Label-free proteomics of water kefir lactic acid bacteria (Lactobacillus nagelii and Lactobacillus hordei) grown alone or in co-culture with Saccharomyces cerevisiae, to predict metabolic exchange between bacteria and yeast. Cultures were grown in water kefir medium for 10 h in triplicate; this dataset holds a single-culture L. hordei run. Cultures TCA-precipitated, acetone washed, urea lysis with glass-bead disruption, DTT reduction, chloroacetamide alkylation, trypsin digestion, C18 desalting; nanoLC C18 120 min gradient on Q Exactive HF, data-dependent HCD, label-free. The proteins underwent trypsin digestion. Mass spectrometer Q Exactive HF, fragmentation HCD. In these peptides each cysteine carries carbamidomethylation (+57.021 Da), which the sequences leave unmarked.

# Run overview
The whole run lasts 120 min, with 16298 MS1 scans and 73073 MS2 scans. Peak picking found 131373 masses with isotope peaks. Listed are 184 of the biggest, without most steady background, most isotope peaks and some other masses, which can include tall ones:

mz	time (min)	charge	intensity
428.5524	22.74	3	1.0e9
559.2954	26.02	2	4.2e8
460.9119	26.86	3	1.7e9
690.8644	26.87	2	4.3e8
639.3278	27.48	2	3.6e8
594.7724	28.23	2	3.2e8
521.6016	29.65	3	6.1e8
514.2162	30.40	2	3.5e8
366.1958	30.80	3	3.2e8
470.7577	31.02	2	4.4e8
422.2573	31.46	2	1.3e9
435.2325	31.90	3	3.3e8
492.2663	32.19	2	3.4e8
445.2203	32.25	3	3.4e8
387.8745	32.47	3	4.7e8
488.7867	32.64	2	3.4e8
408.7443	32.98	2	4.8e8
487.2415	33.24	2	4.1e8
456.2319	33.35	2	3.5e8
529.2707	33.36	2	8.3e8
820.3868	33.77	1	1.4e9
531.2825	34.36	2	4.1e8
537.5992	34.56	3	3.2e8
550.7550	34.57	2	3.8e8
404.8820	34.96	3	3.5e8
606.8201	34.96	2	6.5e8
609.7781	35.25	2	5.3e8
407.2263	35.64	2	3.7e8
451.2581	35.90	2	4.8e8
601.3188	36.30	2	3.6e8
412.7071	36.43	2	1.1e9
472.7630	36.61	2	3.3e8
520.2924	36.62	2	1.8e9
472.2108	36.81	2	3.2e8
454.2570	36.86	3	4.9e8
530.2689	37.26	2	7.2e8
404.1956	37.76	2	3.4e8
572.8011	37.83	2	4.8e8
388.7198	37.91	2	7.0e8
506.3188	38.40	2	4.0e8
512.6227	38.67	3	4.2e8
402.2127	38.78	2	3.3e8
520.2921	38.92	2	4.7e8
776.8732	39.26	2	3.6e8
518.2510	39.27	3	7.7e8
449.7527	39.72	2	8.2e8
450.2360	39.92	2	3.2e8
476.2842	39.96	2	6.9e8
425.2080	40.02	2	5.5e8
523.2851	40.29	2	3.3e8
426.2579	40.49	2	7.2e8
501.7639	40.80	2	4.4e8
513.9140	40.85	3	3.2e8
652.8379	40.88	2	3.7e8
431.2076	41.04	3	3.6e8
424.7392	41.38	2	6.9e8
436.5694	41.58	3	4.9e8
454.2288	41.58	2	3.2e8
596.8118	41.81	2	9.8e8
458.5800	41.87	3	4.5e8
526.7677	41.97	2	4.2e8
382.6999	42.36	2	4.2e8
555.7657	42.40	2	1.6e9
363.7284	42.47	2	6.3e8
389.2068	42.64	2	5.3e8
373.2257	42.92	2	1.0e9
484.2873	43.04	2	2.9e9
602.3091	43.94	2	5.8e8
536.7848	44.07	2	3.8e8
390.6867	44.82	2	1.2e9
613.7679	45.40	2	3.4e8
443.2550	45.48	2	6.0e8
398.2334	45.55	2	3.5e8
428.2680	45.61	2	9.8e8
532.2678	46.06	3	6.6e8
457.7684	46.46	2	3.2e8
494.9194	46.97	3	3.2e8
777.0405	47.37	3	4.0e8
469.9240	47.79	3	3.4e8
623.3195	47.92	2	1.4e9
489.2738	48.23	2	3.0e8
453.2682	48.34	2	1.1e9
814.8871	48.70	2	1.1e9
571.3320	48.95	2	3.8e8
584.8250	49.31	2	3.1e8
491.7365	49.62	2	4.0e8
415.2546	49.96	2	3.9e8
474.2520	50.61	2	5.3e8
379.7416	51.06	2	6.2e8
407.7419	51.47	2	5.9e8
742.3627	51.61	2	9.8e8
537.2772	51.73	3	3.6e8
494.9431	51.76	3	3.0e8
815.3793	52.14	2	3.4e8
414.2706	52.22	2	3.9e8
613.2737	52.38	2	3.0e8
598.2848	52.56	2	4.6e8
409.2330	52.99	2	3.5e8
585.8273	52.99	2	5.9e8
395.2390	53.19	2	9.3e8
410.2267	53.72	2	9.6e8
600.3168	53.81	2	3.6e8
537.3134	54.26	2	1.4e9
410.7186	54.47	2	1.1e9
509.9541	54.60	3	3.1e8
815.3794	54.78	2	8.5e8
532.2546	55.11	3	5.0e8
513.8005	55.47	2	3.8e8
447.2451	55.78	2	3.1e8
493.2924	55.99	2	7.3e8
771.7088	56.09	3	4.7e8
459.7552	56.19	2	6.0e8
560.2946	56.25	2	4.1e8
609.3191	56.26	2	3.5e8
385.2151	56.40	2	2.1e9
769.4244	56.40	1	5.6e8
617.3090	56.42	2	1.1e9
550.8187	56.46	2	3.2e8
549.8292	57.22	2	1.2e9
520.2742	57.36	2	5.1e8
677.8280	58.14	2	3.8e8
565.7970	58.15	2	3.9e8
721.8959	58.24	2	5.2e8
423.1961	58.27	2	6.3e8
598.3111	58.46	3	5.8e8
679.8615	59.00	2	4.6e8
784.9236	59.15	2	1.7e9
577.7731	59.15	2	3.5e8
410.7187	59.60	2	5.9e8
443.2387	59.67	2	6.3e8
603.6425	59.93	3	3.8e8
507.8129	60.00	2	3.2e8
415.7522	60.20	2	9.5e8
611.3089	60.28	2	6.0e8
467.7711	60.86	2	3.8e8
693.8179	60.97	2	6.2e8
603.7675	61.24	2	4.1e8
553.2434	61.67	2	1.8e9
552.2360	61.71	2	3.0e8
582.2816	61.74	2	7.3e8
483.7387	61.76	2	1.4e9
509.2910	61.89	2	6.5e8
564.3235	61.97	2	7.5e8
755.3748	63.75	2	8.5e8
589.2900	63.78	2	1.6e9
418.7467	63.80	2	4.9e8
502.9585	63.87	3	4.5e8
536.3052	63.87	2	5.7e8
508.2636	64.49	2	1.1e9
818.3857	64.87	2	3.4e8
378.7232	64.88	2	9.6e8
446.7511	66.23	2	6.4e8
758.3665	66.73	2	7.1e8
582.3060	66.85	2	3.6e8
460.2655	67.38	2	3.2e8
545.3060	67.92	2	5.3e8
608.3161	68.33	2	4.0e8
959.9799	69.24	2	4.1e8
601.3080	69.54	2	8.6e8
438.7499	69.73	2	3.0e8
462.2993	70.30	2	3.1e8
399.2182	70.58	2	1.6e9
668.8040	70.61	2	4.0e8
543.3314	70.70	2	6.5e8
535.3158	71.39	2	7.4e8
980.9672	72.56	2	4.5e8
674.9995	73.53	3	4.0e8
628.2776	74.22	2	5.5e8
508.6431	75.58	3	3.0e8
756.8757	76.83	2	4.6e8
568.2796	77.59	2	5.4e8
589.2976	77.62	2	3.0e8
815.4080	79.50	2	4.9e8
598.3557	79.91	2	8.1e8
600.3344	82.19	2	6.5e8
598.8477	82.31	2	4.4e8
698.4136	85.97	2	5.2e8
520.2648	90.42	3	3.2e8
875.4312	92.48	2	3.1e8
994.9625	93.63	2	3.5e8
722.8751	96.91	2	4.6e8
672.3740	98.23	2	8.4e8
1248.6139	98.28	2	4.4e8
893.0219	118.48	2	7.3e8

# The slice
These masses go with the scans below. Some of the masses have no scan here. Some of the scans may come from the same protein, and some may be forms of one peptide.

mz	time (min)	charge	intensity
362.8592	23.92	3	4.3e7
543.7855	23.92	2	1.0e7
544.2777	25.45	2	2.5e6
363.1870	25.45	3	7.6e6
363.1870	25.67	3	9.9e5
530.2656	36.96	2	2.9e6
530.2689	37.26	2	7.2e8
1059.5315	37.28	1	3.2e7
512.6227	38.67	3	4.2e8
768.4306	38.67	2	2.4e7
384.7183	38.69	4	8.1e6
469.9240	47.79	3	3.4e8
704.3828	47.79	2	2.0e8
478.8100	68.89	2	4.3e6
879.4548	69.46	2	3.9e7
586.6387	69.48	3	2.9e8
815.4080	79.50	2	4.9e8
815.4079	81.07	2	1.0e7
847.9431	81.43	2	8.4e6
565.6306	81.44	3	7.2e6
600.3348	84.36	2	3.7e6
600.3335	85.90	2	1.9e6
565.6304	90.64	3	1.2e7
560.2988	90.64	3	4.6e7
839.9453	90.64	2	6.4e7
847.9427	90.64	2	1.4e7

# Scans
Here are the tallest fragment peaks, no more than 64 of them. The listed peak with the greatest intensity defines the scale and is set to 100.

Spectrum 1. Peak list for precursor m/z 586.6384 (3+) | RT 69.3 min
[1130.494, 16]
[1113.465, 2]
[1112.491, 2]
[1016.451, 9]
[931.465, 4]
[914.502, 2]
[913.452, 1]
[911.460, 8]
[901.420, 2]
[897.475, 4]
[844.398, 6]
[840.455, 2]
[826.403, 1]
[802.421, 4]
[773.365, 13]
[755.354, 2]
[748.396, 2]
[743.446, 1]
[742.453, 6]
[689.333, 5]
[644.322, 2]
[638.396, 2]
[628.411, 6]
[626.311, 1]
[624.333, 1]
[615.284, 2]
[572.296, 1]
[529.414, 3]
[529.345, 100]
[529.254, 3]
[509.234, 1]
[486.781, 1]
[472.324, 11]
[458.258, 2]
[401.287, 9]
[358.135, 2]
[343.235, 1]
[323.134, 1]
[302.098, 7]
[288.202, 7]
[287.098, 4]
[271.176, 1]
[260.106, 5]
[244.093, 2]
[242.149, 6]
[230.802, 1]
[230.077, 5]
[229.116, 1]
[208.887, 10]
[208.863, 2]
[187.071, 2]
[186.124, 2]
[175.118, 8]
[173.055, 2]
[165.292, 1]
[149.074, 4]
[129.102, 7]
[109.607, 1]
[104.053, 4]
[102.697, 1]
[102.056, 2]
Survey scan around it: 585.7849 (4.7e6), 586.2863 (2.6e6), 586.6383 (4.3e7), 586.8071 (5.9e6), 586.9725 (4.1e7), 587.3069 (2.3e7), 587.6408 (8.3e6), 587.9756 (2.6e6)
Marked peaks: y1 +R = 175.118, y2 +L = 288.202, y3 +L = 401.287, y4 +A = 472.324, y5 +G = 529.345, y6 +V = 628.411, y7 +N = 742.453, y9 +GD = 914.502, b3 +KTL = 343.235, b4 +D = 458.258, b6 +EG = 644.322, b7 +E = 773.365, b8 +A = 844.398, b9 +G = 901.420, b10 +D = 1016.451, b11 +N = 1130.494, b12++ +V = 615.284, y2-NH3 = 271.176, y8-NH3 = 840.455, y9-NH3 = 897.475, b6-H2O = 626.311, b7-H2O = 755.354, b11-H2O = 1112.491, b11-NH3 = 1113.465, int. GD = 173.055, int. EG = 187.071, int. LD = 229.116, int. DN = 230.077, int. AGD = 244.093, int. GDN = 287.098, int. DEG = 302.098, int. AGDN = 358.135, Imm-E = 102.056
Candidates:
1) KTLDEGEAGDNVGALLR [0.99]
Source protein: Elongation factor Tu (tuf, A0A3S6QPR2, Liquorilactobacillus hordei)
Looks chimeric with: AAVELAQEWR, 2+, precursor 586.81. Ions: b3 = 242.149, y5 = 689.333, y6 = 802.421, y7 = 931.465

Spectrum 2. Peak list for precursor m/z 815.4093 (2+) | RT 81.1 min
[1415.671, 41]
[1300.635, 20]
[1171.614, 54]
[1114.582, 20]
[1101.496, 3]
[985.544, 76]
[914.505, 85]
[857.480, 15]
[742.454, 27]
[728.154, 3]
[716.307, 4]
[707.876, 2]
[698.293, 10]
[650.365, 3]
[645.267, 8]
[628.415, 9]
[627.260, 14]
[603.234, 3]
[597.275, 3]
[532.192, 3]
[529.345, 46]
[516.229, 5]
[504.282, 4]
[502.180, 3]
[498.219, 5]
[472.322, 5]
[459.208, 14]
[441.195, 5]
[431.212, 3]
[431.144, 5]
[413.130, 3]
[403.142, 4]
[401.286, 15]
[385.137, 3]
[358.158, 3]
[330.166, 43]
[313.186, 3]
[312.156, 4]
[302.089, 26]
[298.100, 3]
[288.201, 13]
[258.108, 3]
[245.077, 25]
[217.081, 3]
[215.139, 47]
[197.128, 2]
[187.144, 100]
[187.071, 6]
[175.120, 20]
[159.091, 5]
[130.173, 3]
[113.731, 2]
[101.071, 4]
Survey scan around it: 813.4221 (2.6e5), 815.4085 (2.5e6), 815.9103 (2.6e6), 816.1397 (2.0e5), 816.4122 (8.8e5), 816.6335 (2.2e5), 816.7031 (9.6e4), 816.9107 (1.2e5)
Against scan 1, this peptide measures about 128.09 Da lighter. Shared peaks include scan 1's y1, y2, y3, y4, y5, y6, y7 and y9. Shifted by that mass: that scan's b3 to 215.139 (b2 here), b4 to 330.166 (b3 here), b6 to 516.229 (b5 here), b7 to 645.267 (b6 here), b8 to 716.307 (b7 here).
Marked peaks: y1 +R = 175.120, y2 +L = 288.201, y3 +L = 401.286, y4 +A = 472.322, y5 +G = 529.345, y6 +V = 628.415, y7 +N = 742.454, y8 +D = 857.480, y9 +G = 914.505, y10 +A = 985.544, y11 +E = 1114.582, y12 +G = 1171.614, y13 +E = 1300.635, y14 +D = 1415.671, b2 +TL = 215.139, b3 +D = 330.166, b4 +E = 459.208, b5 +G = 516.229, b6 +E = 645.267, b7 +A = 716.307, b2-H2O = 197.128, b3-H2O = 312.156, b4-H2O = 441.195, b5-H2O = 498.219, b6-H2O = 627.260, b7-H2O = 698.293, a2 = 187.144, a4 = 431.212, int. EG = 187.071, int. DE-CO = 217.081, int. DE = 245.077, int. GEA = 258.108, int. LDE = 358.158
Candidates:
1) TLDEGEAGDNVGALLR [0.99]
Source protein: Elongation factor Tu (tuf, A0A3S6QPR2, Liquorilactobacillus hordei)

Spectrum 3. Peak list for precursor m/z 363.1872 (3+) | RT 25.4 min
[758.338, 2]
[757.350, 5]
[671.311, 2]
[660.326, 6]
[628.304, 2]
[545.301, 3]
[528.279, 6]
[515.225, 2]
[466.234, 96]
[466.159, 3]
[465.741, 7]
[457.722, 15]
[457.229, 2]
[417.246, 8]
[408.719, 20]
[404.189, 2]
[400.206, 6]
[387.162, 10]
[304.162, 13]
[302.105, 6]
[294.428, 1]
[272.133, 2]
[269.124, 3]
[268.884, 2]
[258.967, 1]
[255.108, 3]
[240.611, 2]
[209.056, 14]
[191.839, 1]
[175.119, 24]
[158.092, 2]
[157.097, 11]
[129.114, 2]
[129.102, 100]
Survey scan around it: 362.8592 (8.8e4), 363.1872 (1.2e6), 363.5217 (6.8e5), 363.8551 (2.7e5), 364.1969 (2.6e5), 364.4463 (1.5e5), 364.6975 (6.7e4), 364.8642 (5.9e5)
Marked peaks: y1 +R = 175.119, y2 +E = 304.162, y3 +I = 417.246, y4 +Q = 545.301, y5 +D = 660.326, y6++ +R = 408.719, y7++ +N(deam) = 466.234, b2 +GV = 157.097, b5++ +N(deam)RD = 272.133, b6 +Q = 671.311, y1-NH3 = 158.092, y4-NH3 = 528.279, y6-NH3++ = 400.206, y7-NH3++ = 457.722, a2 = 129.102, int. N(deam)RD = 387.162, Imm-R = 129.114
Candidates:
1) GVN(deam)RDQIER [0.99]
Source protein: Elongation factor Tu (tuf, A0A3S6QPR2, Liquorilactobacillus hordei)

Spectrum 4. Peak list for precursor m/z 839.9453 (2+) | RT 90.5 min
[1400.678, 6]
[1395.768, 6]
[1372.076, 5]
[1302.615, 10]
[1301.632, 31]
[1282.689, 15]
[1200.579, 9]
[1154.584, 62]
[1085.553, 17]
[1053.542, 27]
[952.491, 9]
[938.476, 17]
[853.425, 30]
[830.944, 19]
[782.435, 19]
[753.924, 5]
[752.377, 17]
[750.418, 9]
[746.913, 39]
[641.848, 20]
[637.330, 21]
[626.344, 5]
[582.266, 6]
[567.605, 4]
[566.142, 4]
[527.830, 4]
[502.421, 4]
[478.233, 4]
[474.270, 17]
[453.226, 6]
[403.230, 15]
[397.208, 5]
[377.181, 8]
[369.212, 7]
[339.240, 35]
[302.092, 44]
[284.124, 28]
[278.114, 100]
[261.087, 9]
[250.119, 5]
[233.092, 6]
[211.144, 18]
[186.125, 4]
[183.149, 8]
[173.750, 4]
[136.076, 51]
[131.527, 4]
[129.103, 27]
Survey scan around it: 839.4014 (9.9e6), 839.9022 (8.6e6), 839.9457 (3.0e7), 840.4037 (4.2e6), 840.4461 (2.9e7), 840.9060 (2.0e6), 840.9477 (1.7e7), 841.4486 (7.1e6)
Marked peaks: y3 +MFR = 453.226, y4 +E = 582.266, y6 +GL = 752.377, y7 +T = 853.425, y8 +V = 952.491, y9 +T = 1053.542, y10 +T = 1154.584, y11 +K = 1282.689, y11++ = 641.848, y12 +L = 1395.768, y13++ +P = 746.913, y14++ +A = 782.435, b3 +DAP = 284.124, b4 +L = 397.208, b6 +KT = 626.344, a4 = 369.212, precursor-H2O++ = 830.944, int. PLK = 339.240
Candidates:
1) DAPLKTTVTGLEMFR [0.99]
Source protein: Elongation factor Tu (tuf, A0A3S6QPR2, Liquorilactobacillus hordei)

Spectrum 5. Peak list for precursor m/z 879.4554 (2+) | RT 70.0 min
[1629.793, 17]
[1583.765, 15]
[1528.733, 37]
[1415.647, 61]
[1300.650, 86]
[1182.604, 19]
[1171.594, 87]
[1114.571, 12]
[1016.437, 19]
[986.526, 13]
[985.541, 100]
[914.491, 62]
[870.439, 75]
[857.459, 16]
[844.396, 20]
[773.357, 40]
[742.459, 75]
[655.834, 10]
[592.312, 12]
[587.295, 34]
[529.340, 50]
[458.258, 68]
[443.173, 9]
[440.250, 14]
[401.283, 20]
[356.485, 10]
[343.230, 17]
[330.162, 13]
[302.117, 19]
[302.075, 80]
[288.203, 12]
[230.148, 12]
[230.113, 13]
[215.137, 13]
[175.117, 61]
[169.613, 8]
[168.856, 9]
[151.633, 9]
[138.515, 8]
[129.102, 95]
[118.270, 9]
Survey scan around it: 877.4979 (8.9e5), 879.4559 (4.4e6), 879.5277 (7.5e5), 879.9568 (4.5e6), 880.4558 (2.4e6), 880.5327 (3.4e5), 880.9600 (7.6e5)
The same neutral mass as scan 1, at another charge. Recurring here: scan 1's b8, b10, y1, y2, y3, y5, y7 and y9.
Marked peaks: y1 +R = 175.117, y2 +L = 288.203, y3 +L = 401.283, y5 +GA = 529.340, y7 +NV = 742.459, y8 +D = 857.459, y9 +G = 914.491, y10 +A = 985.541, y11 +E = 1114.571, y12 +G = 1171.594, y13 +E = 1300.650, y14 +D = 1415.647, y15 +L = 1528.733, y16 +T = 1629.793, b2 +KT = 230.148, b3 +L = 343.230, b4 +D = 458.258, b5 +E = 587.295, b7 +GE = 773.357, b8 +A = 844.396, b10 +GD = 1016.437, b16 = 1583.765, b4-H2O = 440.250, precursor-H2O++ = 870.439, int. TL = 215.137, int. TLD = 330.162
Candidates:
1) KTLDEGEAGDNVGALLR [0.99]
Source protein: Elongation factor Tu (tuf, A0A3S6QPR2, Liquorilactobacillus hordei)

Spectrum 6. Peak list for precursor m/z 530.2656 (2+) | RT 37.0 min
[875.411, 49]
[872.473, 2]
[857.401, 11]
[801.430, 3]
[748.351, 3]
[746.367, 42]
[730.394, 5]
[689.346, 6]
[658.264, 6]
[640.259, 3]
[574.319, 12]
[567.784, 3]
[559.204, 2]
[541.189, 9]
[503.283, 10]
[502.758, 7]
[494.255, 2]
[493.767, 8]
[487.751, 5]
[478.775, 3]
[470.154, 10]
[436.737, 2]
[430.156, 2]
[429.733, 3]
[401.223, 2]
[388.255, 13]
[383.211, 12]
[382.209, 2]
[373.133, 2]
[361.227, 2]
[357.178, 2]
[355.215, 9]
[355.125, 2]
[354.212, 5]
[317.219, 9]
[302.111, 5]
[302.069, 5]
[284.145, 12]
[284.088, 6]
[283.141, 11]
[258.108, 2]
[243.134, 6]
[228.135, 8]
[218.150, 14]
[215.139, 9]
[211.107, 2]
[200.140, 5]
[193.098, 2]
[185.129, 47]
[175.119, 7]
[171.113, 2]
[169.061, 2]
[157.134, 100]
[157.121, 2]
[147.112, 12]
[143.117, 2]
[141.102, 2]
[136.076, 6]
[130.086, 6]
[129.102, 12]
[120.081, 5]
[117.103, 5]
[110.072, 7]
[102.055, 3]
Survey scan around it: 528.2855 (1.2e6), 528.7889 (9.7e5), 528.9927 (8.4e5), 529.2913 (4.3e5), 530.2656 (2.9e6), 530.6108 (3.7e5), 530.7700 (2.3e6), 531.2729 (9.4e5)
Marked peaks: y1 +K = 147.112, y2 +A = 218.150, y3 +V = 317.219, y4 +A = 388.255, y5 +D = 503.283, y6 +A = 574.319, y7 +D = 689.346, y8 +G = 746.367, y9 +E = 875.411, b2 +AL = 185.129, y1-H2O = 129.102, y1-NH3 = 130.086, y2-H2O = 200.140, y9-H2O = 857.401, a2 = 157.134, int. AV-CO = 143.117, int. AV = 171.113, int. LE-CO = 215.139, int. LE = 243.134, int. ADA = 258.108, int. ADAV = 357.178, int. EGDA = 373.133, Imm-E = 102.055
Candidates:
1) ALEGDADAVAK [0.90]
Source protein: Elongation factor Tu (tuf, A0A3S6QPR2, Liquorilactobacillus hordei)

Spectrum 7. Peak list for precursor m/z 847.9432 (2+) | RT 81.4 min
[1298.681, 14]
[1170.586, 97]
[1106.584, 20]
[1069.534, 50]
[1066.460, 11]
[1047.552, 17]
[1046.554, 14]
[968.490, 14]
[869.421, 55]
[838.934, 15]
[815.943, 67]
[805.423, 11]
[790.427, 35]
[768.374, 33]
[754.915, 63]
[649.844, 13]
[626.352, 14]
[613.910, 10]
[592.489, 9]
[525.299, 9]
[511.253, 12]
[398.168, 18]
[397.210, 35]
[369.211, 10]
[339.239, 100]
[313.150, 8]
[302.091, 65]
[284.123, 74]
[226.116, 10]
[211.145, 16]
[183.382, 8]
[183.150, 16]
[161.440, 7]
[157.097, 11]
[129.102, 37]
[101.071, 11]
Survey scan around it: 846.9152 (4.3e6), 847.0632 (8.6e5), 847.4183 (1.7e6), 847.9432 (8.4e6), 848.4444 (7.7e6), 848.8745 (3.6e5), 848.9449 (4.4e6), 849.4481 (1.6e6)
Relative to scan 4, this peptide measures about 16.00 Da heavier. The peaks in common include that scan's b3, b4 and b6. Moved by the same mass: scan 4's y6 to 768.374, y7 to 869.421, y8 to 968.490, y9 to 1069.534, y10 to 1170.586.
Marked peaks: y6 = 768.374, y7 +T = 869.421, y8 +V = 968.490, y9 +T = 1069.534, y10 +T = 1170.586, y11 +K = 1298.681, y11++ = 649.844, y13++ +PL = 754.915, y14++ +A = 790.427, b3 +DAP = 284.123, b4 +L = 397.210, b5 +K = 525.299, b6 +T = 626.352, y7-CH4SO = 805.423, y10-CH4SO = 1106.584, precursor-CH4SO++ = 815.943, precursor-H2O++ = 838.934, int. PL-CO = 183.150, int. PL = 211.145, int. PLK = 339.239
Candidates:
1) DAPLKTTVTGLEM(ox)FR [0.99]
Source protein: Elongation factor Tu (tuf, A0A3S6QPR2, Liquorilactobacillus hordei)

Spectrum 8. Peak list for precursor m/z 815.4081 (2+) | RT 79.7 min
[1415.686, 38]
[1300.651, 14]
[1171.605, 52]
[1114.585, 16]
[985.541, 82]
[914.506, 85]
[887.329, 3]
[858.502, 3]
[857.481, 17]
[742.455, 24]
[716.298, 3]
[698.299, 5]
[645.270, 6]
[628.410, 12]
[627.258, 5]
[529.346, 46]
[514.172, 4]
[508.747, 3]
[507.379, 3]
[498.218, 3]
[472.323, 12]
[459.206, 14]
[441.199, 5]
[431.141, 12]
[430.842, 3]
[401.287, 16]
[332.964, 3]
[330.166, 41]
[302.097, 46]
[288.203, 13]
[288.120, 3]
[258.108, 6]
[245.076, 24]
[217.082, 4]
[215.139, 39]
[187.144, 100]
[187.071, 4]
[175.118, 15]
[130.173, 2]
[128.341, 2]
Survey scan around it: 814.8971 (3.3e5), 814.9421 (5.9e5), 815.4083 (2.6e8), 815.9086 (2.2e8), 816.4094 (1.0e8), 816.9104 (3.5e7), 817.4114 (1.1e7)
The same precursor as scan 2. The peaks in common include that scan's y7, y8, y9, y10, y11, y12, y13 and y14.
Marked peaks: y1 +R = 175.118, y2 +L = 288.203, y3 +L = 401.287, y4 +A = 472.323, y5 +G = 529.346, y6 +V = 628.410, y7 +N = 742.455, y8 +D = 857.481, y9 +G = 914.506, y10 +A = 985.541, y11 +E = 1114.585, y12 +G = 1171.605, y13 +E = 1300.651, y14 +D = 1415.686, b2 +TL = 215.139, b3 +D = 330.166, b4 +E = 459.206, b6 +GE = 645.270, b4-H2O = 441.199, b5-H2O = 498.218, b6-H2O = 627.258, b7-H2O = 698.299, a2 = 187.144, int. EG = 187.071, int. DE-CO = 217.082, int. DE = 245.076, int. GEA = 258.108, int. DEG = 302.097, int. DEGE = 431.141
Candidates:
1) TLDEGEAGDNVGALLR [0.99]
Source protein: Elongation factor Tu (tuf, A0A3S6QPR2, Liquorilactobacillus hordei)

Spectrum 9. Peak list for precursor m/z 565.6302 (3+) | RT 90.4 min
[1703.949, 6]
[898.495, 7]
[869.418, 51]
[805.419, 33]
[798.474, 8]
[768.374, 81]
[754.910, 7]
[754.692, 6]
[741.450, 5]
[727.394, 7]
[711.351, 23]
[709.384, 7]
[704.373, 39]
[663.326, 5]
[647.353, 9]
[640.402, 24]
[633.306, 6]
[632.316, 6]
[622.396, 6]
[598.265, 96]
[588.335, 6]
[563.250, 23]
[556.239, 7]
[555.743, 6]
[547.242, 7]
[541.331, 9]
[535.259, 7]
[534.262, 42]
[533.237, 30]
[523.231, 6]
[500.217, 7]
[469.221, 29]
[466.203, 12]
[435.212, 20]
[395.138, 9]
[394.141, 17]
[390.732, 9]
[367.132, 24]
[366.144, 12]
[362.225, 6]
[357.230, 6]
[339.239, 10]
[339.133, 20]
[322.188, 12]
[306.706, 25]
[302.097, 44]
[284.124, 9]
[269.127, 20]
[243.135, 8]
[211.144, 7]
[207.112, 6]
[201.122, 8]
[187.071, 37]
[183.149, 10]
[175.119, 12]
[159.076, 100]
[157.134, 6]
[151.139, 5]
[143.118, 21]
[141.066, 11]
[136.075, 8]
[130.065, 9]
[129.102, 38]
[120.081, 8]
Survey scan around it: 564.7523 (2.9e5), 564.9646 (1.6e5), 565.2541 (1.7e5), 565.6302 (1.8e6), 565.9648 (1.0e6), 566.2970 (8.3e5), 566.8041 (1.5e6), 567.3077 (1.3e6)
Same neutral mass as scan 7, in a different charge state, but 9 min later. Recurring here: that scan's b3, y6, y7 and y13++.
Marked peaks: y1 +R = 175.119, y2 +F = 322.188, y3 +M(ox) = 469.221, y4 +E = 598.265, y5 +L = 711.351, y6 +G = 768.374, y7 +T = 869.418, y7++ = 435.212, y13++ = 754.910, b2 +DA = 187.071, b3 +P = 284.124, b7 = 727.394, y5-CH4SO = 647.353, y6-CH4SO = 704.373, y7-CH4SO = 805.419, b7-H2O = 709.384, a2 = 159.076, int. PL-CO = 183.149, int. TV = 201.122, int. PL = 211.144, int. LE = 243.135, int. PLK = 339.239, int. PLKTT = 541.331, int. PLKTTV = 640.402, Imm-F = 120.081
Candidates:
1) DAPLKTTVTGLEM(ox)FR [0.99]
Source protein: Elongation factor Tu (tuf, A0A3S6QPR2, Liquorilactobacillus hordei)

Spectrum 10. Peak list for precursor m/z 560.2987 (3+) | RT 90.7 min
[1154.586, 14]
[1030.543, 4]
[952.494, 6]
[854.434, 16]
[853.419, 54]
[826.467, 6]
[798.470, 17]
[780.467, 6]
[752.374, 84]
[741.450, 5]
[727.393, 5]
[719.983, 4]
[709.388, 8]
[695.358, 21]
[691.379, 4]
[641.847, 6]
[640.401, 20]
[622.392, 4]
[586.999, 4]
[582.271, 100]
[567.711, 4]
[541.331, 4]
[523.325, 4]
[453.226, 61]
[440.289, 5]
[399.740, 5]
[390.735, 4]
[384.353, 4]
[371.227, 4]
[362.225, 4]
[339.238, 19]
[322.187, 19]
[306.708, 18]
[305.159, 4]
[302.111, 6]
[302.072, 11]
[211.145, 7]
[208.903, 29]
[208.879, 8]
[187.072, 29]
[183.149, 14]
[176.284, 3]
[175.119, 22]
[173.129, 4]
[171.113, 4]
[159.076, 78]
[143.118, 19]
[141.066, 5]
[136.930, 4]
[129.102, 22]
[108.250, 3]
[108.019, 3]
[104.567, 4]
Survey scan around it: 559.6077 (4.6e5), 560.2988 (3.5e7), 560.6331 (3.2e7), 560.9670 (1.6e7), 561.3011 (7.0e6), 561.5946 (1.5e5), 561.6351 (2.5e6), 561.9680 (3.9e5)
Same neutral mass as scan 4, in a different charge state and at about the same time. Shared peaks include that scan's y3, y4, y6, y7, y8, y10 and y11++.
Marked peaks: y1 +R = 175.119, y2 +F = 322.187, y3 +M = 453.226, y4 +E = 582.271, y5 +L = 695.358, y6 +G = 752.374, y7 +T = 853.419, y8 +V = 952.494, y10 +TT = 1154.586, y11++ +K = 641.847, b2 +DA = 187.072, b7 = 727.393, b8 +V = 826.467, y2-NH3 = 305.159, b7-H2O = 709.388, a2 = 159.076, a8 = 798.470, int. GL-CO = 143.118, int. GL = 171.113, int. PL-CO = 183.149, int. PL = 211.145, int. PLK = 339.238, int. VTGL = 371.227, int. PLKT = 440.289, int. PLKTT = 541.331, int. PLKTTV = 640.401
Candidates:
1) DAPLKTTVTGLEMFR [0.99]
Source protein: Elongation factor Tu (tuf, A0A3S6QPR2, Liquorilactobacillus hordei)

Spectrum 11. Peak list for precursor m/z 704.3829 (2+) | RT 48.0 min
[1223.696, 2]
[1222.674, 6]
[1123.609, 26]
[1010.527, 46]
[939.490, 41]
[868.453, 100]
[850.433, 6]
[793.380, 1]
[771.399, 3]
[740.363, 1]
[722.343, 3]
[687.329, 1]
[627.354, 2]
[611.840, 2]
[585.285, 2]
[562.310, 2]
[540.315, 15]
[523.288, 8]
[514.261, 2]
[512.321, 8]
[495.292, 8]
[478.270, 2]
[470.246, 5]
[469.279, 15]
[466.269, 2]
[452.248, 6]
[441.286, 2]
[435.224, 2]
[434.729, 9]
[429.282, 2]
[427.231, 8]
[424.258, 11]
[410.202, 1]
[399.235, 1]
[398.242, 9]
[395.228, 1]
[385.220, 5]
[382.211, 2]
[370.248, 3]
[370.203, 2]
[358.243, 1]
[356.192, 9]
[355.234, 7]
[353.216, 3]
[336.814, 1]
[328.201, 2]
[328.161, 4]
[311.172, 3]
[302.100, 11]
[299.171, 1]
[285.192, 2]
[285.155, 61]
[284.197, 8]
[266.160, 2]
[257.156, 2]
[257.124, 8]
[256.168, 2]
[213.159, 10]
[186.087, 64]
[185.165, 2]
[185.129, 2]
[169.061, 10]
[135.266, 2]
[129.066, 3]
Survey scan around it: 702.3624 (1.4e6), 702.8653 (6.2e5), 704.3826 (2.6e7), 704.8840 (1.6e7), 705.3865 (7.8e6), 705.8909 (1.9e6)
Marked peaks: y3 +THK = 385.220, y4 +E = 514.261, y7 +GSI = 771.399, y8 +P = 868.453, y8++ = 434.729, y9 +A = 939.490, y9++ = 470.246, y10 +A = 1010.527, y11 +L = 1123.609, y11++ = 562.310, y12 +V = 1222.674, y12++ = 611.840, b2 +GQ = 186.087, b3 +V = 285.155, b4 +L = 398.242, b5 +A = 469.279, b6 +A = 540.315, y2-H2O = 266.160, b2-NH3 = 169.061, b5-NH3 = 452.248, b6-NH3 = 523.288, a4 = 370.248, a6 = 512.321, int. LA = 185.129, int. VL-CO = 185.165, int. VL = 213.159, int. LAA = 256.168, int. VLA = 284.197, int. LAAP = 353.216, int. VLAA = 355.234, int. PGSIET = 585.285
Candidates:
1) GQVLAAPGSIETHK [0.99]
Source protein: Elongation factor Tu (tuf, A0A3S6QPR2, Liquorilactobacillus hordei)

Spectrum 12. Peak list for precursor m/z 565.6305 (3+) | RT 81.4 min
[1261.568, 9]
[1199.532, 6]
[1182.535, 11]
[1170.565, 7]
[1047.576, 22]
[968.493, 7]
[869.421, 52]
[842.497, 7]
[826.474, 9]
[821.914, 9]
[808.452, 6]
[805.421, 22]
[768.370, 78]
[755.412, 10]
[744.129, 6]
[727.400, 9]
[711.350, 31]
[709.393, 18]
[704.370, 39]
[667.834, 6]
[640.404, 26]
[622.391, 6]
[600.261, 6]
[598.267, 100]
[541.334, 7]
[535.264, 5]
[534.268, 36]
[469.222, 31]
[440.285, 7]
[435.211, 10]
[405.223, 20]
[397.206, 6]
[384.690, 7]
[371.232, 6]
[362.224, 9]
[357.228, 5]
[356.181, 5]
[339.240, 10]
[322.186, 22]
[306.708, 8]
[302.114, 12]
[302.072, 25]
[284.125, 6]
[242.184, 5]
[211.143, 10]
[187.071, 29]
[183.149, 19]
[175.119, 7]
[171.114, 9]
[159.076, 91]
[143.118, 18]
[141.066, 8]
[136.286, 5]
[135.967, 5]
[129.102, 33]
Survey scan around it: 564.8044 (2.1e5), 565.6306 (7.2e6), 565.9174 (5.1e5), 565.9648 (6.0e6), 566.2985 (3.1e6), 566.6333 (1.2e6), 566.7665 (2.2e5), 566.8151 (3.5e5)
The same precursor as scan 9, but 9 min earlier. The peaks in common include that scan's y1, y2, y3, y4, y5, y6, y7 and y7++.
Marked peaks: y1 +R = 175.119, y2 +F = 322.186, y3 +M(ox) = 469.222, y4 +E = 598.267, y5 +L = 711.350, y5++ = 356.181, y6 +G = 768.370, y6++ = 384.690, y7 +T = 869.421, y7++ = 435.211, y8 +V = 968.493, y9++ +T = 535.264, y10 +T = 1170.565, b2 +DA = 187.071, b3 +P = 284.125, b4 +L = 397.206, b7 +KTT = 727.400, b8 +V = 826.474, y4-CH4SO = 534.268, y6-CH4SO = 704.370, y7-CH4SO = 805.421, b7-H2O = 709.393, b8-H2O = 808.452, b8-NH3++ = 405.223, a2 = 159.076, int. GL-CO = 143.118, int. GL = 171.114, int. PL-CO = 183.149, int. PL = 211.143, int. LK = 242.184, int. PLK = 339.240, int. VTGL = 371.232, int. PLKT = 440.285, int. PLKTT = 541.334, int. PLKTTV = 640.404
Candidates:
1) DAPLKTTVTGLEM(ox)FR [0.99]
Source protein: Elongation factor Tu (tuf, A0A3S6QPR2, Liquorilactobacillus hordei)

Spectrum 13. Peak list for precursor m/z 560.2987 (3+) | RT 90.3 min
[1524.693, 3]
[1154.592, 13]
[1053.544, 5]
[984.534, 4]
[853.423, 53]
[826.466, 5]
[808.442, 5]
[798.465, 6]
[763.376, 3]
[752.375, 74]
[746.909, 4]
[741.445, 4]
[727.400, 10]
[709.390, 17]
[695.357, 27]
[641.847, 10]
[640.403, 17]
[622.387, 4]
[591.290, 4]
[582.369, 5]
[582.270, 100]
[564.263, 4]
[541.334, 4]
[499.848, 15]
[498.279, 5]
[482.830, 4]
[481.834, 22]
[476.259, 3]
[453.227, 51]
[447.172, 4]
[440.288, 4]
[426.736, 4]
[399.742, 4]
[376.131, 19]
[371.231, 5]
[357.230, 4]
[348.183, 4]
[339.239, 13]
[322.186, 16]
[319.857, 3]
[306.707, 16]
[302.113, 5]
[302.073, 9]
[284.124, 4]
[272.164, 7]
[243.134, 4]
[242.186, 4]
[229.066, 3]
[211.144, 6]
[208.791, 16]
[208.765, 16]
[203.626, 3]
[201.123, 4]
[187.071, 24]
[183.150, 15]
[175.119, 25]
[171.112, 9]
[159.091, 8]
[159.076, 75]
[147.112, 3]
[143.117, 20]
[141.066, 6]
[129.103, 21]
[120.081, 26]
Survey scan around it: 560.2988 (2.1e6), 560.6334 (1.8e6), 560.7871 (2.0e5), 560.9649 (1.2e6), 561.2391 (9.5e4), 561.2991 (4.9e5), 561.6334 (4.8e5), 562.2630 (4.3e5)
Same precursor as scan 10 and at about the same time. Shared peaks include that scan's y2, y3, y4, y5, y6, y7, y10 and y11++.
Marked peaks: y1 +R = 175.119, y2 +F = 322.186, y3 +M = 453.227, y4 +E = 582.270, y5 +L = 695.357, y5++ = 348.183, y6 +G = 752.375, y7 +T = 853.423, y9 +TV = 1053.544, y10 +T = 1154.592, y11++ +K = 641.847, y13++ +PL = 746.909, y13+++ = 498.279, b2 +DA = 187.071, b3 +P = 284.124, b7 = 727.400, b8 +V = 826.466, b10 +TG = 984.534, y4-H2O = 564.263, b7-H2O = 709.390, a2 = 159.076, int. GL-CO = 143.117, int. GL = 171.112, int. PL-CO = 183.150, int. TV = 201.123, int. PL = 211.144, int. LK = 242.186, int. LE = 243.134, int. PLK = 339.239, int. VTGL = 371.231, int. PLKT = 440.288, int. PLKTT = 541.334, int. PLKTTV = 640.403, Imm-F = 120.081
Candidates:
1) DAPLKTTVTGLEMFR [0.99]
Source protein: Elongation factor Tu (tuf, A0A3S6QPR2, Liquorilactobacillus hordei)

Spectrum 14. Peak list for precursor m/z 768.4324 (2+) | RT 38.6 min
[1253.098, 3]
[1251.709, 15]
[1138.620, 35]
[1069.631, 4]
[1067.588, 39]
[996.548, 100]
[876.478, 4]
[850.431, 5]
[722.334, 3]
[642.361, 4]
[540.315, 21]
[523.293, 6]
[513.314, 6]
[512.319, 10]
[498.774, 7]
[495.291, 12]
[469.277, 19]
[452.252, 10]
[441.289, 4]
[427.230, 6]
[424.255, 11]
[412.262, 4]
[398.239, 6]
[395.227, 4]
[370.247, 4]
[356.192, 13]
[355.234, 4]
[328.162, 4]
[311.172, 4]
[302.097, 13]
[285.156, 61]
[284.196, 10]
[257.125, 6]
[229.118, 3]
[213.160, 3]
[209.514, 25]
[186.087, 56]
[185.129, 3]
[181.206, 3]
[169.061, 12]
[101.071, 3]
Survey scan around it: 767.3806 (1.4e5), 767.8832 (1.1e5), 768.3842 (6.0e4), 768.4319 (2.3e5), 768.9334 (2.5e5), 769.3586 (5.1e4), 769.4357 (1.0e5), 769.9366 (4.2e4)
Compared with scan 11, the neutral mass is about 128.10 Da heavier. The peaks in common include scan 11's b2, b3, b4, b5 and b6. Moved by the same mass, divided by the ion's charge: that scan's y3 to 513.314 (y4 here), y4 to 642.361 (y5 here), y8 to 996.548 (y9 here), y8++ to 498.774 (y9++ here), y9 to 1067.588 (y10 here).
Marked peaks: y3 +HKK = 412.262, y4 +T = 513.314, y5 +E = 642.361, y9 = 996.548, y9++ = 498.774, y10 +A = 1067.588, y11 +A = 1138.620, y12 +L = 1251.709, b2 +GQ = 186.087, b3 +V = 285.156, b4 +L = 398.239, b5 +A = 469.277, b6 +A = 540.315, b2-NH3 = 169.061, b5-NH3 = 452.252, b6-NH3 = 523.293, a4 = 370.247, a6 = 512.319, int. LA = 185.129, int. VL = 213.160, int. VLA = 284.196, int. VLAA = 355.234, Imm-Q = 101.071
Candidates:
1) GQVLAAPGSIETHKK [0.99]
Source protein: Elongation factor Tu (tuf, A0A3S6QPR2, Liquorilactobacillus hordei)

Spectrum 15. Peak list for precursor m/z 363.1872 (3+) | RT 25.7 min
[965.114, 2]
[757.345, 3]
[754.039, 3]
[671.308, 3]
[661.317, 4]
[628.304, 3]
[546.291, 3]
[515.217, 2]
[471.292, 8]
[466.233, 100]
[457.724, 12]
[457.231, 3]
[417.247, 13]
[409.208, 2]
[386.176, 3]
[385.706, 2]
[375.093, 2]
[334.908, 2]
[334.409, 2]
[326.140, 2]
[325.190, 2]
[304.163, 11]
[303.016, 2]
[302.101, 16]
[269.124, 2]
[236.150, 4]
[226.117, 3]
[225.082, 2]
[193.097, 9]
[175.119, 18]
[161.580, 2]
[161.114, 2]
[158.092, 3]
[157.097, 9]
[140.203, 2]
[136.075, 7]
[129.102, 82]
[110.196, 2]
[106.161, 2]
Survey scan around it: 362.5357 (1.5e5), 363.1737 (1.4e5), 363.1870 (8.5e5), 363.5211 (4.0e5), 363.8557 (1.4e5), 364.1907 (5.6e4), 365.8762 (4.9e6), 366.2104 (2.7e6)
Same precursor as scan 3 and at about the same time. A modification may sit on another residue here, which would move the fragments between the two sites. Shared peaks include scan 3's b2, b6, y1, y2, y3 and y7++.
Marked peaks: y1 +R = 175.119, y2 +E = 304.163, y3 +I = 417.247, y4 +Q(deam) = 546.291, y5 +D = 661.317, y6++ +R = 409.208, y7++ +N = 466.233, b2 +GV = 157.097, b6 = 671.308, b8++ +IE = 457.231, y1-NH3 = 158.092, y7-NH3++ = 457.724, a2 = 129.102, int. NRD = 386.176
Candidates:
1) GVNRDQ(deam)IER [0.98]
Source protein: Elongation factor Tu (tuf, A0A3S6QPR2, Liquorilactobacillus hordei)

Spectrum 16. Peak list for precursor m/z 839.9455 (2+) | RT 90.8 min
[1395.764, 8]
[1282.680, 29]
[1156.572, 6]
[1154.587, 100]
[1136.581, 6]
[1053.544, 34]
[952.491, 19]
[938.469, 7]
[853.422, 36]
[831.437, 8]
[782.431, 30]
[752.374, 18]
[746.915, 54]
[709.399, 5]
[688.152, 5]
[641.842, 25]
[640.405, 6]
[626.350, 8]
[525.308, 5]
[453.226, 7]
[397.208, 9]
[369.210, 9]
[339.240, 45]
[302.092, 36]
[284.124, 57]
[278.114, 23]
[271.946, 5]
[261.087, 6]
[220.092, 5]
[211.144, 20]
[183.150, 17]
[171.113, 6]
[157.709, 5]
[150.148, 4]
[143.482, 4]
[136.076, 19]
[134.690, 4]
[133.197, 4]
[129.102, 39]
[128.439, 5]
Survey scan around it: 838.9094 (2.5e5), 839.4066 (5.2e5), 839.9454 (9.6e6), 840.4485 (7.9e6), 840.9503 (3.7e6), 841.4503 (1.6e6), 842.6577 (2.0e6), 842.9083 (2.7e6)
The same precursor as scan 4 and at about the same time. The peaks in common include that scan's y8, y9, y10, y11, y11++, y12, y13++ and y14++.
Marked peaks: y3 +MFR = 453.226, y6 +GLE = 752.374, y7 +T = 853.422, y8 +V = 952.491, y9 +T = 1053.544, y10 +T = 1154.587, y11 +K = 1282.680, y11++ = 641.842, y12 +L = 1395.764, y13++ +P = 746.915, y14++ +A = 782.431, b3 +DAP = 284.124, b4 +L = 397.208, b5 +K = 525.308, b6 +T = 626.350, y10-H2O = 1136.581, a4 = 369.210, precursor-NH3++ = 831.437, int. GL = 171.113, int. PL-CO = 183.150, int. PL = 211.144, int. PLK = 339.240, int. PLKTTV = 640.405
Candidates:
1) DAPLKTTVTGLEMFR [0.99]
Source protein: Elongation factor Tu (tuf, A0A3S6QPR2, Liquorilactobacillus hordei)

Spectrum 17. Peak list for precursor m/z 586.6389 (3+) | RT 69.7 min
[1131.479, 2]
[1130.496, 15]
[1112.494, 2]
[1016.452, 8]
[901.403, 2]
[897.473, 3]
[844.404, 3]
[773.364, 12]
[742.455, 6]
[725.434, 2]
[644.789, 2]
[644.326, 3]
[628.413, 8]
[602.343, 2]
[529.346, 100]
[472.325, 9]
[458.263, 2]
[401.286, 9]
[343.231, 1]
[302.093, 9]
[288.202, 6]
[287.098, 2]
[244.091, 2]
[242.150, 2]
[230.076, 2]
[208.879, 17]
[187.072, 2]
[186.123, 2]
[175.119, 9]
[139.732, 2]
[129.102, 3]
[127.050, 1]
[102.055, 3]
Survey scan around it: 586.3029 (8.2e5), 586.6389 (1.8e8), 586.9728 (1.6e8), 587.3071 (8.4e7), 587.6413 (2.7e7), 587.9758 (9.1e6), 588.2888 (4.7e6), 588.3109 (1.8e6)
Same neutral mass as scan 5, in a different charge state and at about the same time. The peaks in common include that scan's b7, b8, b10, y1, y2, y3, y5 and y7.
Marked peaks: y1 +R = 175.119, y2 +L = 288.202, y3 +L = 401.286, y4 +A = 472.325, y5 +G = 529.346, y6 +V = 628.413, y7 +N = 742.455, b3 +KTL = 343.231, b4 +D = 458.263, b6 +EG = 644.326, b7 +E = 773.364, b8 +A = 844.404, b10 +GD = 1016.452, b11 +N = 1130.496, y7-NH3 = 725.434, y9-NH3 = 897.473, b11-H2O = 1112.494, int. EG = 187.072, int. DN = 230.076, int. GAL = 242.150, int. AGD = 244.091, int. GDN = 287.098, Imm-E = 102.055
Candidates:
1) KTLDEGEAGDNVGALLR [0.99]
Source protein: Elongation factor Tu (tuf, A0A3S6QPR2, Liquorilactobacillus hordei)

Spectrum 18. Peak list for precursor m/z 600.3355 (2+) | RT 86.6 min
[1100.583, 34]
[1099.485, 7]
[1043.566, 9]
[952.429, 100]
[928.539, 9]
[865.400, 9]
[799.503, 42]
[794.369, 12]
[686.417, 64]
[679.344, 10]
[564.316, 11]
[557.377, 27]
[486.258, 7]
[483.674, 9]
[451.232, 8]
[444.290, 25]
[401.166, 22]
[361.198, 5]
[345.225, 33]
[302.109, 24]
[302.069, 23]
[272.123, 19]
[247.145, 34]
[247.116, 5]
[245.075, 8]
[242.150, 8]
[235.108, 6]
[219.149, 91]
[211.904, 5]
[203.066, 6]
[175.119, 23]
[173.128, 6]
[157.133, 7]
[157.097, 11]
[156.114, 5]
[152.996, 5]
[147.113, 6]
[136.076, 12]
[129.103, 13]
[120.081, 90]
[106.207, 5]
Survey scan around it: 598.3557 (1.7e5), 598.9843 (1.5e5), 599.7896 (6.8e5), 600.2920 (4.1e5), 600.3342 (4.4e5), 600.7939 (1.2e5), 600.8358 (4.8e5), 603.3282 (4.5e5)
Marked peaks: y1 +R = 175.119, y3 +GL = 345.225, y4 +V = 444.290, y5 +I = 557.377, y6 +E = 686.417, y7 +I = 799.503, y8 +E = 928.539, y9 +D = 1043.566, y10 +G = 1100.583, b2 +VG = 157.097, b3 +D = 272.123, b4 +E = 401.166, a2 = 129.103
Candidates:
1) VGDEIEIVGLR [0.99]
Source protein: Elongation factor Tu (tuf, A0A3S6QPR2, Liquorilactobacillus hordei)
Looks chimeric with: VFSADDIFER, 2+, precursor 599.79. Ions: b2 = 247.145, y3 = 451.232, y4 = 564.316, y6 = 794.369, y7 = 865.400, y8 = 952.429

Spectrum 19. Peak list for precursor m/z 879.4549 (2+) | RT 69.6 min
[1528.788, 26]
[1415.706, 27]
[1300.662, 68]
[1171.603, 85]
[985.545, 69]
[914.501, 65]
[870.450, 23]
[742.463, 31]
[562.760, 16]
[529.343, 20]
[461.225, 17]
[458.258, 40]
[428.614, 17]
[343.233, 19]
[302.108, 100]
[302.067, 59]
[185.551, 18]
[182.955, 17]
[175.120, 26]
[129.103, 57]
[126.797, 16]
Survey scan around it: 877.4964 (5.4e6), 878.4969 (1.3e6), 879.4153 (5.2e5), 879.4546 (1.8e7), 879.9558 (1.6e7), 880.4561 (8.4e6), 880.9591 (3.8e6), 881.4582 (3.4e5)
Same neutral mass as scan 17, in a different charge state and at about the same time. Recurring here: that scan's b3, b4, y1, y5 and y7.
Marked peaks: y1 +R = 175.120, y5 = 529.343, y7 +NV = 742.463, y9 +GD = 914.501, y10 +A = 985.545, y12 +GE = 1171.603, y13 +E = 1300.662, y15 +LD = 1528.788, b3 +KTL = 343.233, b4 +D = 458.258, precursor-H2O++ = 870.450
Candidates:
1) KTLDEGEAGDNVGALLR [0.99]
Source protein: Elongation factor Tu (tuf, A0A3S6QPR2, Liquorilactobacillus hordei)

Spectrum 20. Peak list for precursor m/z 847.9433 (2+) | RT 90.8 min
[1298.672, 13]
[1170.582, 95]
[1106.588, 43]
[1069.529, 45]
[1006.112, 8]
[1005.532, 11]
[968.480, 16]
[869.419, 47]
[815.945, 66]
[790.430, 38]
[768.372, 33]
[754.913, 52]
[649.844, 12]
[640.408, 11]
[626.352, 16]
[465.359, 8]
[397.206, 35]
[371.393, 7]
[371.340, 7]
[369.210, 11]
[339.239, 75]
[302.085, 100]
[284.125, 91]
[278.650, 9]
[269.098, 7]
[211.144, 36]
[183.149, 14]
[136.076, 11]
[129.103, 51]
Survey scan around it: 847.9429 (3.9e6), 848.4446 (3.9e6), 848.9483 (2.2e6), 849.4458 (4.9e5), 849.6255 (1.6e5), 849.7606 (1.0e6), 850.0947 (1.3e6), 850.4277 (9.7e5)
Same precursor as scan 7, but 9 min later. Recurring here: that scan's y7, y8, y9, y10, y11, y11++, y13++ and y14++.
Marked peaks: y6 = 768.372, y7 +T = 869.419, y8 +V = 968.480, y9 +T = 1069.529, y10 +T = 1170.582, y11 +K = 1298.672, y11++ = 649.844, y13++ +PL = 754.913, y14++ +A = 790.430, b3 +DAP = 284.125, b4 +L = 397.206, b6 +KT = 626.352, y9-CH4SO = 1005.532, y10-CH4SO = 1106.588, precursor-CH4SO++ = 815.945, int. PL-CO = 183.149, int. PL = 211.144, int. PLK = 339.239
Candidates:
1) DAPLKTTVTGLEM(ox)FR [0.99]
Source protein: Elongation factor Tu (tuf, A0A3S6QPR2, Liquorilactobacillus hordei)

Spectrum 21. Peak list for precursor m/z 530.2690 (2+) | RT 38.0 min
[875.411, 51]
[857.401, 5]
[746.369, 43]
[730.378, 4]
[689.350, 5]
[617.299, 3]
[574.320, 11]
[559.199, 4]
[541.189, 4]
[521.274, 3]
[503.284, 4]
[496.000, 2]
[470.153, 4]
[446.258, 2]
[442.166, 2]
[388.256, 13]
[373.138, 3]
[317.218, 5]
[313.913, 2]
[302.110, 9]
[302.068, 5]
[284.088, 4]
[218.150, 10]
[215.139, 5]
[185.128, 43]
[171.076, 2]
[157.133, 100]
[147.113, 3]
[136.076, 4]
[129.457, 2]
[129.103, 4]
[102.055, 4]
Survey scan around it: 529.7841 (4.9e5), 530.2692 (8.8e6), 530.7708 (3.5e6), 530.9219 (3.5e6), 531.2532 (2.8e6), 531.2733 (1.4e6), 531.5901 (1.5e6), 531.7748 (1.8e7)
Same precursor as scan 6. The peaks in common include scan 6's y2, y3, y4, y5, y6, y7, y8 and y9.
Marked peaks: y1 +K = 147.113, y2 +A = 218.150, y3 +V = 317.218, y4 +A = 388.256, y5 +D = 503.284, y6 +A = 574.320, y7 +D = 689.350, y8 +G = 746.369, y9 +E = 875.411, b2 +AL = 185.128, y1-H2O = 129.103, y9-H2O = 857.401, a2 = 157.133, int. EGDA = 373.138, Imm-E = 102.055
Candidates:
1) ALEGDADAVAK [0.99]
Source protein: Elongation factor Tu (tuf, A0A3S6QPR2, Liquorilactobacillus hordei)

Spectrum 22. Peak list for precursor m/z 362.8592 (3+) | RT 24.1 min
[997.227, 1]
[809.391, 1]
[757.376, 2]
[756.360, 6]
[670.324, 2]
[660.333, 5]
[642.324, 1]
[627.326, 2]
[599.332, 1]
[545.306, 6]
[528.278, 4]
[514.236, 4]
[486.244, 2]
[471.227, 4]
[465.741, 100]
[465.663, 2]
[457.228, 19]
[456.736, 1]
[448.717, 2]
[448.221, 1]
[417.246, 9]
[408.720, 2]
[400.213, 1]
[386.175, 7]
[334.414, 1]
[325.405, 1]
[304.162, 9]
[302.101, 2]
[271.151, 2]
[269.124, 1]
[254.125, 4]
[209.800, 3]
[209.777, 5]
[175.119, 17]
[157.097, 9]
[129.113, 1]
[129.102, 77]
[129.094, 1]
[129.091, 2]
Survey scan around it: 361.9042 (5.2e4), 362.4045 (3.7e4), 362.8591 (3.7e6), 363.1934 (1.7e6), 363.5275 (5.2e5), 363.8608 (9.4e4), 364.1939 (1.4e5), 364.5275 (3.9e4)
Compared with scan 3, this peptide measures about 0.98 Da lighter. The peaks in common include scan 3's b2, y1, y2, y3, y4, y5 and y6++. Moved by the same mass, divided by the ion's charge: that scan's b6 to 670.324, y7++ to 465.741.
Marked peaks: y1 +R = 175.119, y2 +E = 304.162, y3 +I = 417.246, y4 +Q = 545.306, y5 +D = 660.333, y6++ +R = 408.720, y7++ +N = 465.741, b2 +GV = 157.097, b6 = 670.324, b8++ +IE = 456.736, y4-NH3 = 528.278, y5-H2O = 642.324, y7-NH3++ = 457.228, b8-NH3++ = 448.221, a2 = 129.102, int. NR = 271.151, int. NRD = 386.175, int. NRDQ = 514.236, Imm-R = 129.113
Candidates:
1) GVNRDQIER [0.99]
Source protein: Elongation factor Tu (tuf, A0A3S6QPR2, Liquorilactobacillus hordei)

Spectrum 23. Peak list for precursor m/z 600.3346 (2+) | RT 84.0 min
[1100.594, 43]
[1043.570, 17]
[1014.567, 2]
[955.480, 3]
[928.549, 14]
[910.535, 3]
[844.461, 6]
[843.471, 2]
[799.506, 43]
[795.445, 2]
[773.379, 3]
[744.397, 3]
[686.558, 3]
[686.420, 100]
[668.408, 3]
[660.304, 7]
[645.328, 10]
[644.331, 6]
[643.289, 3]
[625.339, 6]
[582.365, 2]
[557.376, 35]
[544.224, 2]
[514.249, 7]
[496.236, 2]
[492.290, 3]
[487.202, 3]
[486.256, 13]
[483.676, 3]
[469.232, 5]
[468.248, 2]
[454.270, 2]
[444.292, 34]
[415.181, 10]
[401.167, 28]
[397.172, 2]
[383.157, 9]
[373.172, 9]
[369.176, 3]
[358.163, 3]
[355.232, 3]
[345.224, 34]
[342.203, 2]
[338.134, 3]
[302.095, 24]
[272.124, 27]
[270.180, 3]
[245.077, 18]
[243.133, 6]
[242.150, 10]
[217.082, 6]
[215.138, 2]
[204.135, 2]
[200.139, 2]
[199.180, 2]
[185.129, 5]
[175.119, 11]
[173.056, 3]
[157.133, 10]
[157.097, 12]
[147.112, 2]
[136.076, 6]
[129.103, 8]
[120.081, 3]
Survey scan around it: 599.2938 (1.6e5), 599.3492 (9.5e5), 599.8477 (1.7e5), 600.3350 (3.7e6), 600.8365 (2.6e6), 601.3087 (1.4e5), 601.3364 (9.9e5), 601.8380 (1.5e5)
The same precursor as scan 18, but 3 min earlier. Recurring here: scan 18's y3, y4, y5, y6, y7, y8, y9 and y10.
Marked peaks: y1 +R = 175.119, y3 +GL = 345.224, y4 +V = 444.292, y5 +I = 557.376, y6 +E = 686.420, y7 +I = 799.506, y8 +E = 928.549, y9 +D = 1043.570, y10 +G = 1100.594, b2 +VG = 157.097, b3 +D = 272.124, b4 +E = 401.167, b5 +I = 514.249, b6 +E = 643.289, y6-H2O = 668.408, y8-H2O = 910.535, b4-H2O = 383.157, b5-H2O = 496.236, a2 = 129.103, a4 = 373.172, a5 = 486.256, int. GD = 173.056, int. EI-CO = 215.138, int. DE-CO = 217.082, int. EI = 243.133, int. DE = 245.077, int. IVG = 270.180, int. EIV = 342.203, int. DEI = 358.163, int. GDEI = 415.181, int. DEIE = 487.202
Candidates:
1) VGDEIEIVGLR [0.99]
Source protein: Elongation factor Tu (tuf, A0A3S6QPR2, Liquorilactobacillus hordei)

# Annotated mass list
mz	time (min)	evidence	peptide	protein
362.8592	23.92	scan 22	GVNRDQIER	tuf
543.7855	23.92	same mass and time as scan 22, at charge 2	GVNRDQIER	tuf
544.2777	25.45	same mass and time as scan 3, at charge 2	GVN(deam)RDQIER	tuf
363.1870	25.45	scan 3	GVN(deam)RDQIER	tuf
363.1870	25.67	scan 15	GVNRDQ(deam)IER	tuf
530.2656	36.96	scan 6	ALEGDADAVAK	tuf
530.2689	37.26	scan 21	ALEGDADAVAK	tuf
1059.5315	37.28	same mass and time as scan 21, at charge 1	ALEGDADAVAK	tuf
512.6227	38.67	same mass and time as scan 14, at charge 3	GQVLAAPGSIETHKK	tuf
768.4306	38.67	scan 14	GQVLAAPGSIETHKK	tuf
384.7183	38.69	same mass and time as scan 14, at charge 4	GQVLAAPGSIETHKK	tuf
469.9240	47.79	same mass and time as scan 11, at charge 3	GQVLAAPGSIETHK	tuf
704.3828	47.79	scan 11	GQVLAAPGSIETHK	tuf
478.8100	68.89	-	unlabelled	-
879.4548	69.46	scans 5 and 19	KTLDEGEAGDNVGALLR	tuf
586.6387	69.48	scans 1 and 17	KTLDEGEAGDNVGALLR	tuf
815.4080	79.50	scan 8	TLDEGEAGDNVGALLR	tuf
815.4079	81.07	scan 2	TLDEGEAGDNVGALLR	tuf
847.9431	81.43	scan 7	DAPLKTTVTGLEM(ox)FR	tuf
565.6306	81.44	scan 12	DAPLKTTVTGLEM(ox)FR	tuf
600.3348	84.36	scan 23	VGDEIEIVGLR	tuf
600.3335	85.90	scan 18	VGDEIEIVGLR	tuf
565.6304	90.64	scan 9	DAPLKTTVTGLEM(ox)FR	tuf
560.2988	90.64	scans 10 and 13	DAPLKTTVTGLEMFR	tuf
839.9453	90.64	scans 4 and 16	DAPLKTTVTGLEMFR	tuf
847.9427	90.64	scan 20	DAPLKTTVTGLEM(ox)FR	tuf

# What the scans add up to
- Scans 1, 2, 3, 4, 5, 6, 7, 8, 9, 10, 11, 12, 13, 14, 15, 16, 17, 18, 19, 20, 21, 22 and 23: 8 peptides of Elongation factor Tu (tuf, A0A3S6QPR2, Liquorilactobacillus hordei). These scans cover residues 178-188 and 239-305 of its 395 residues.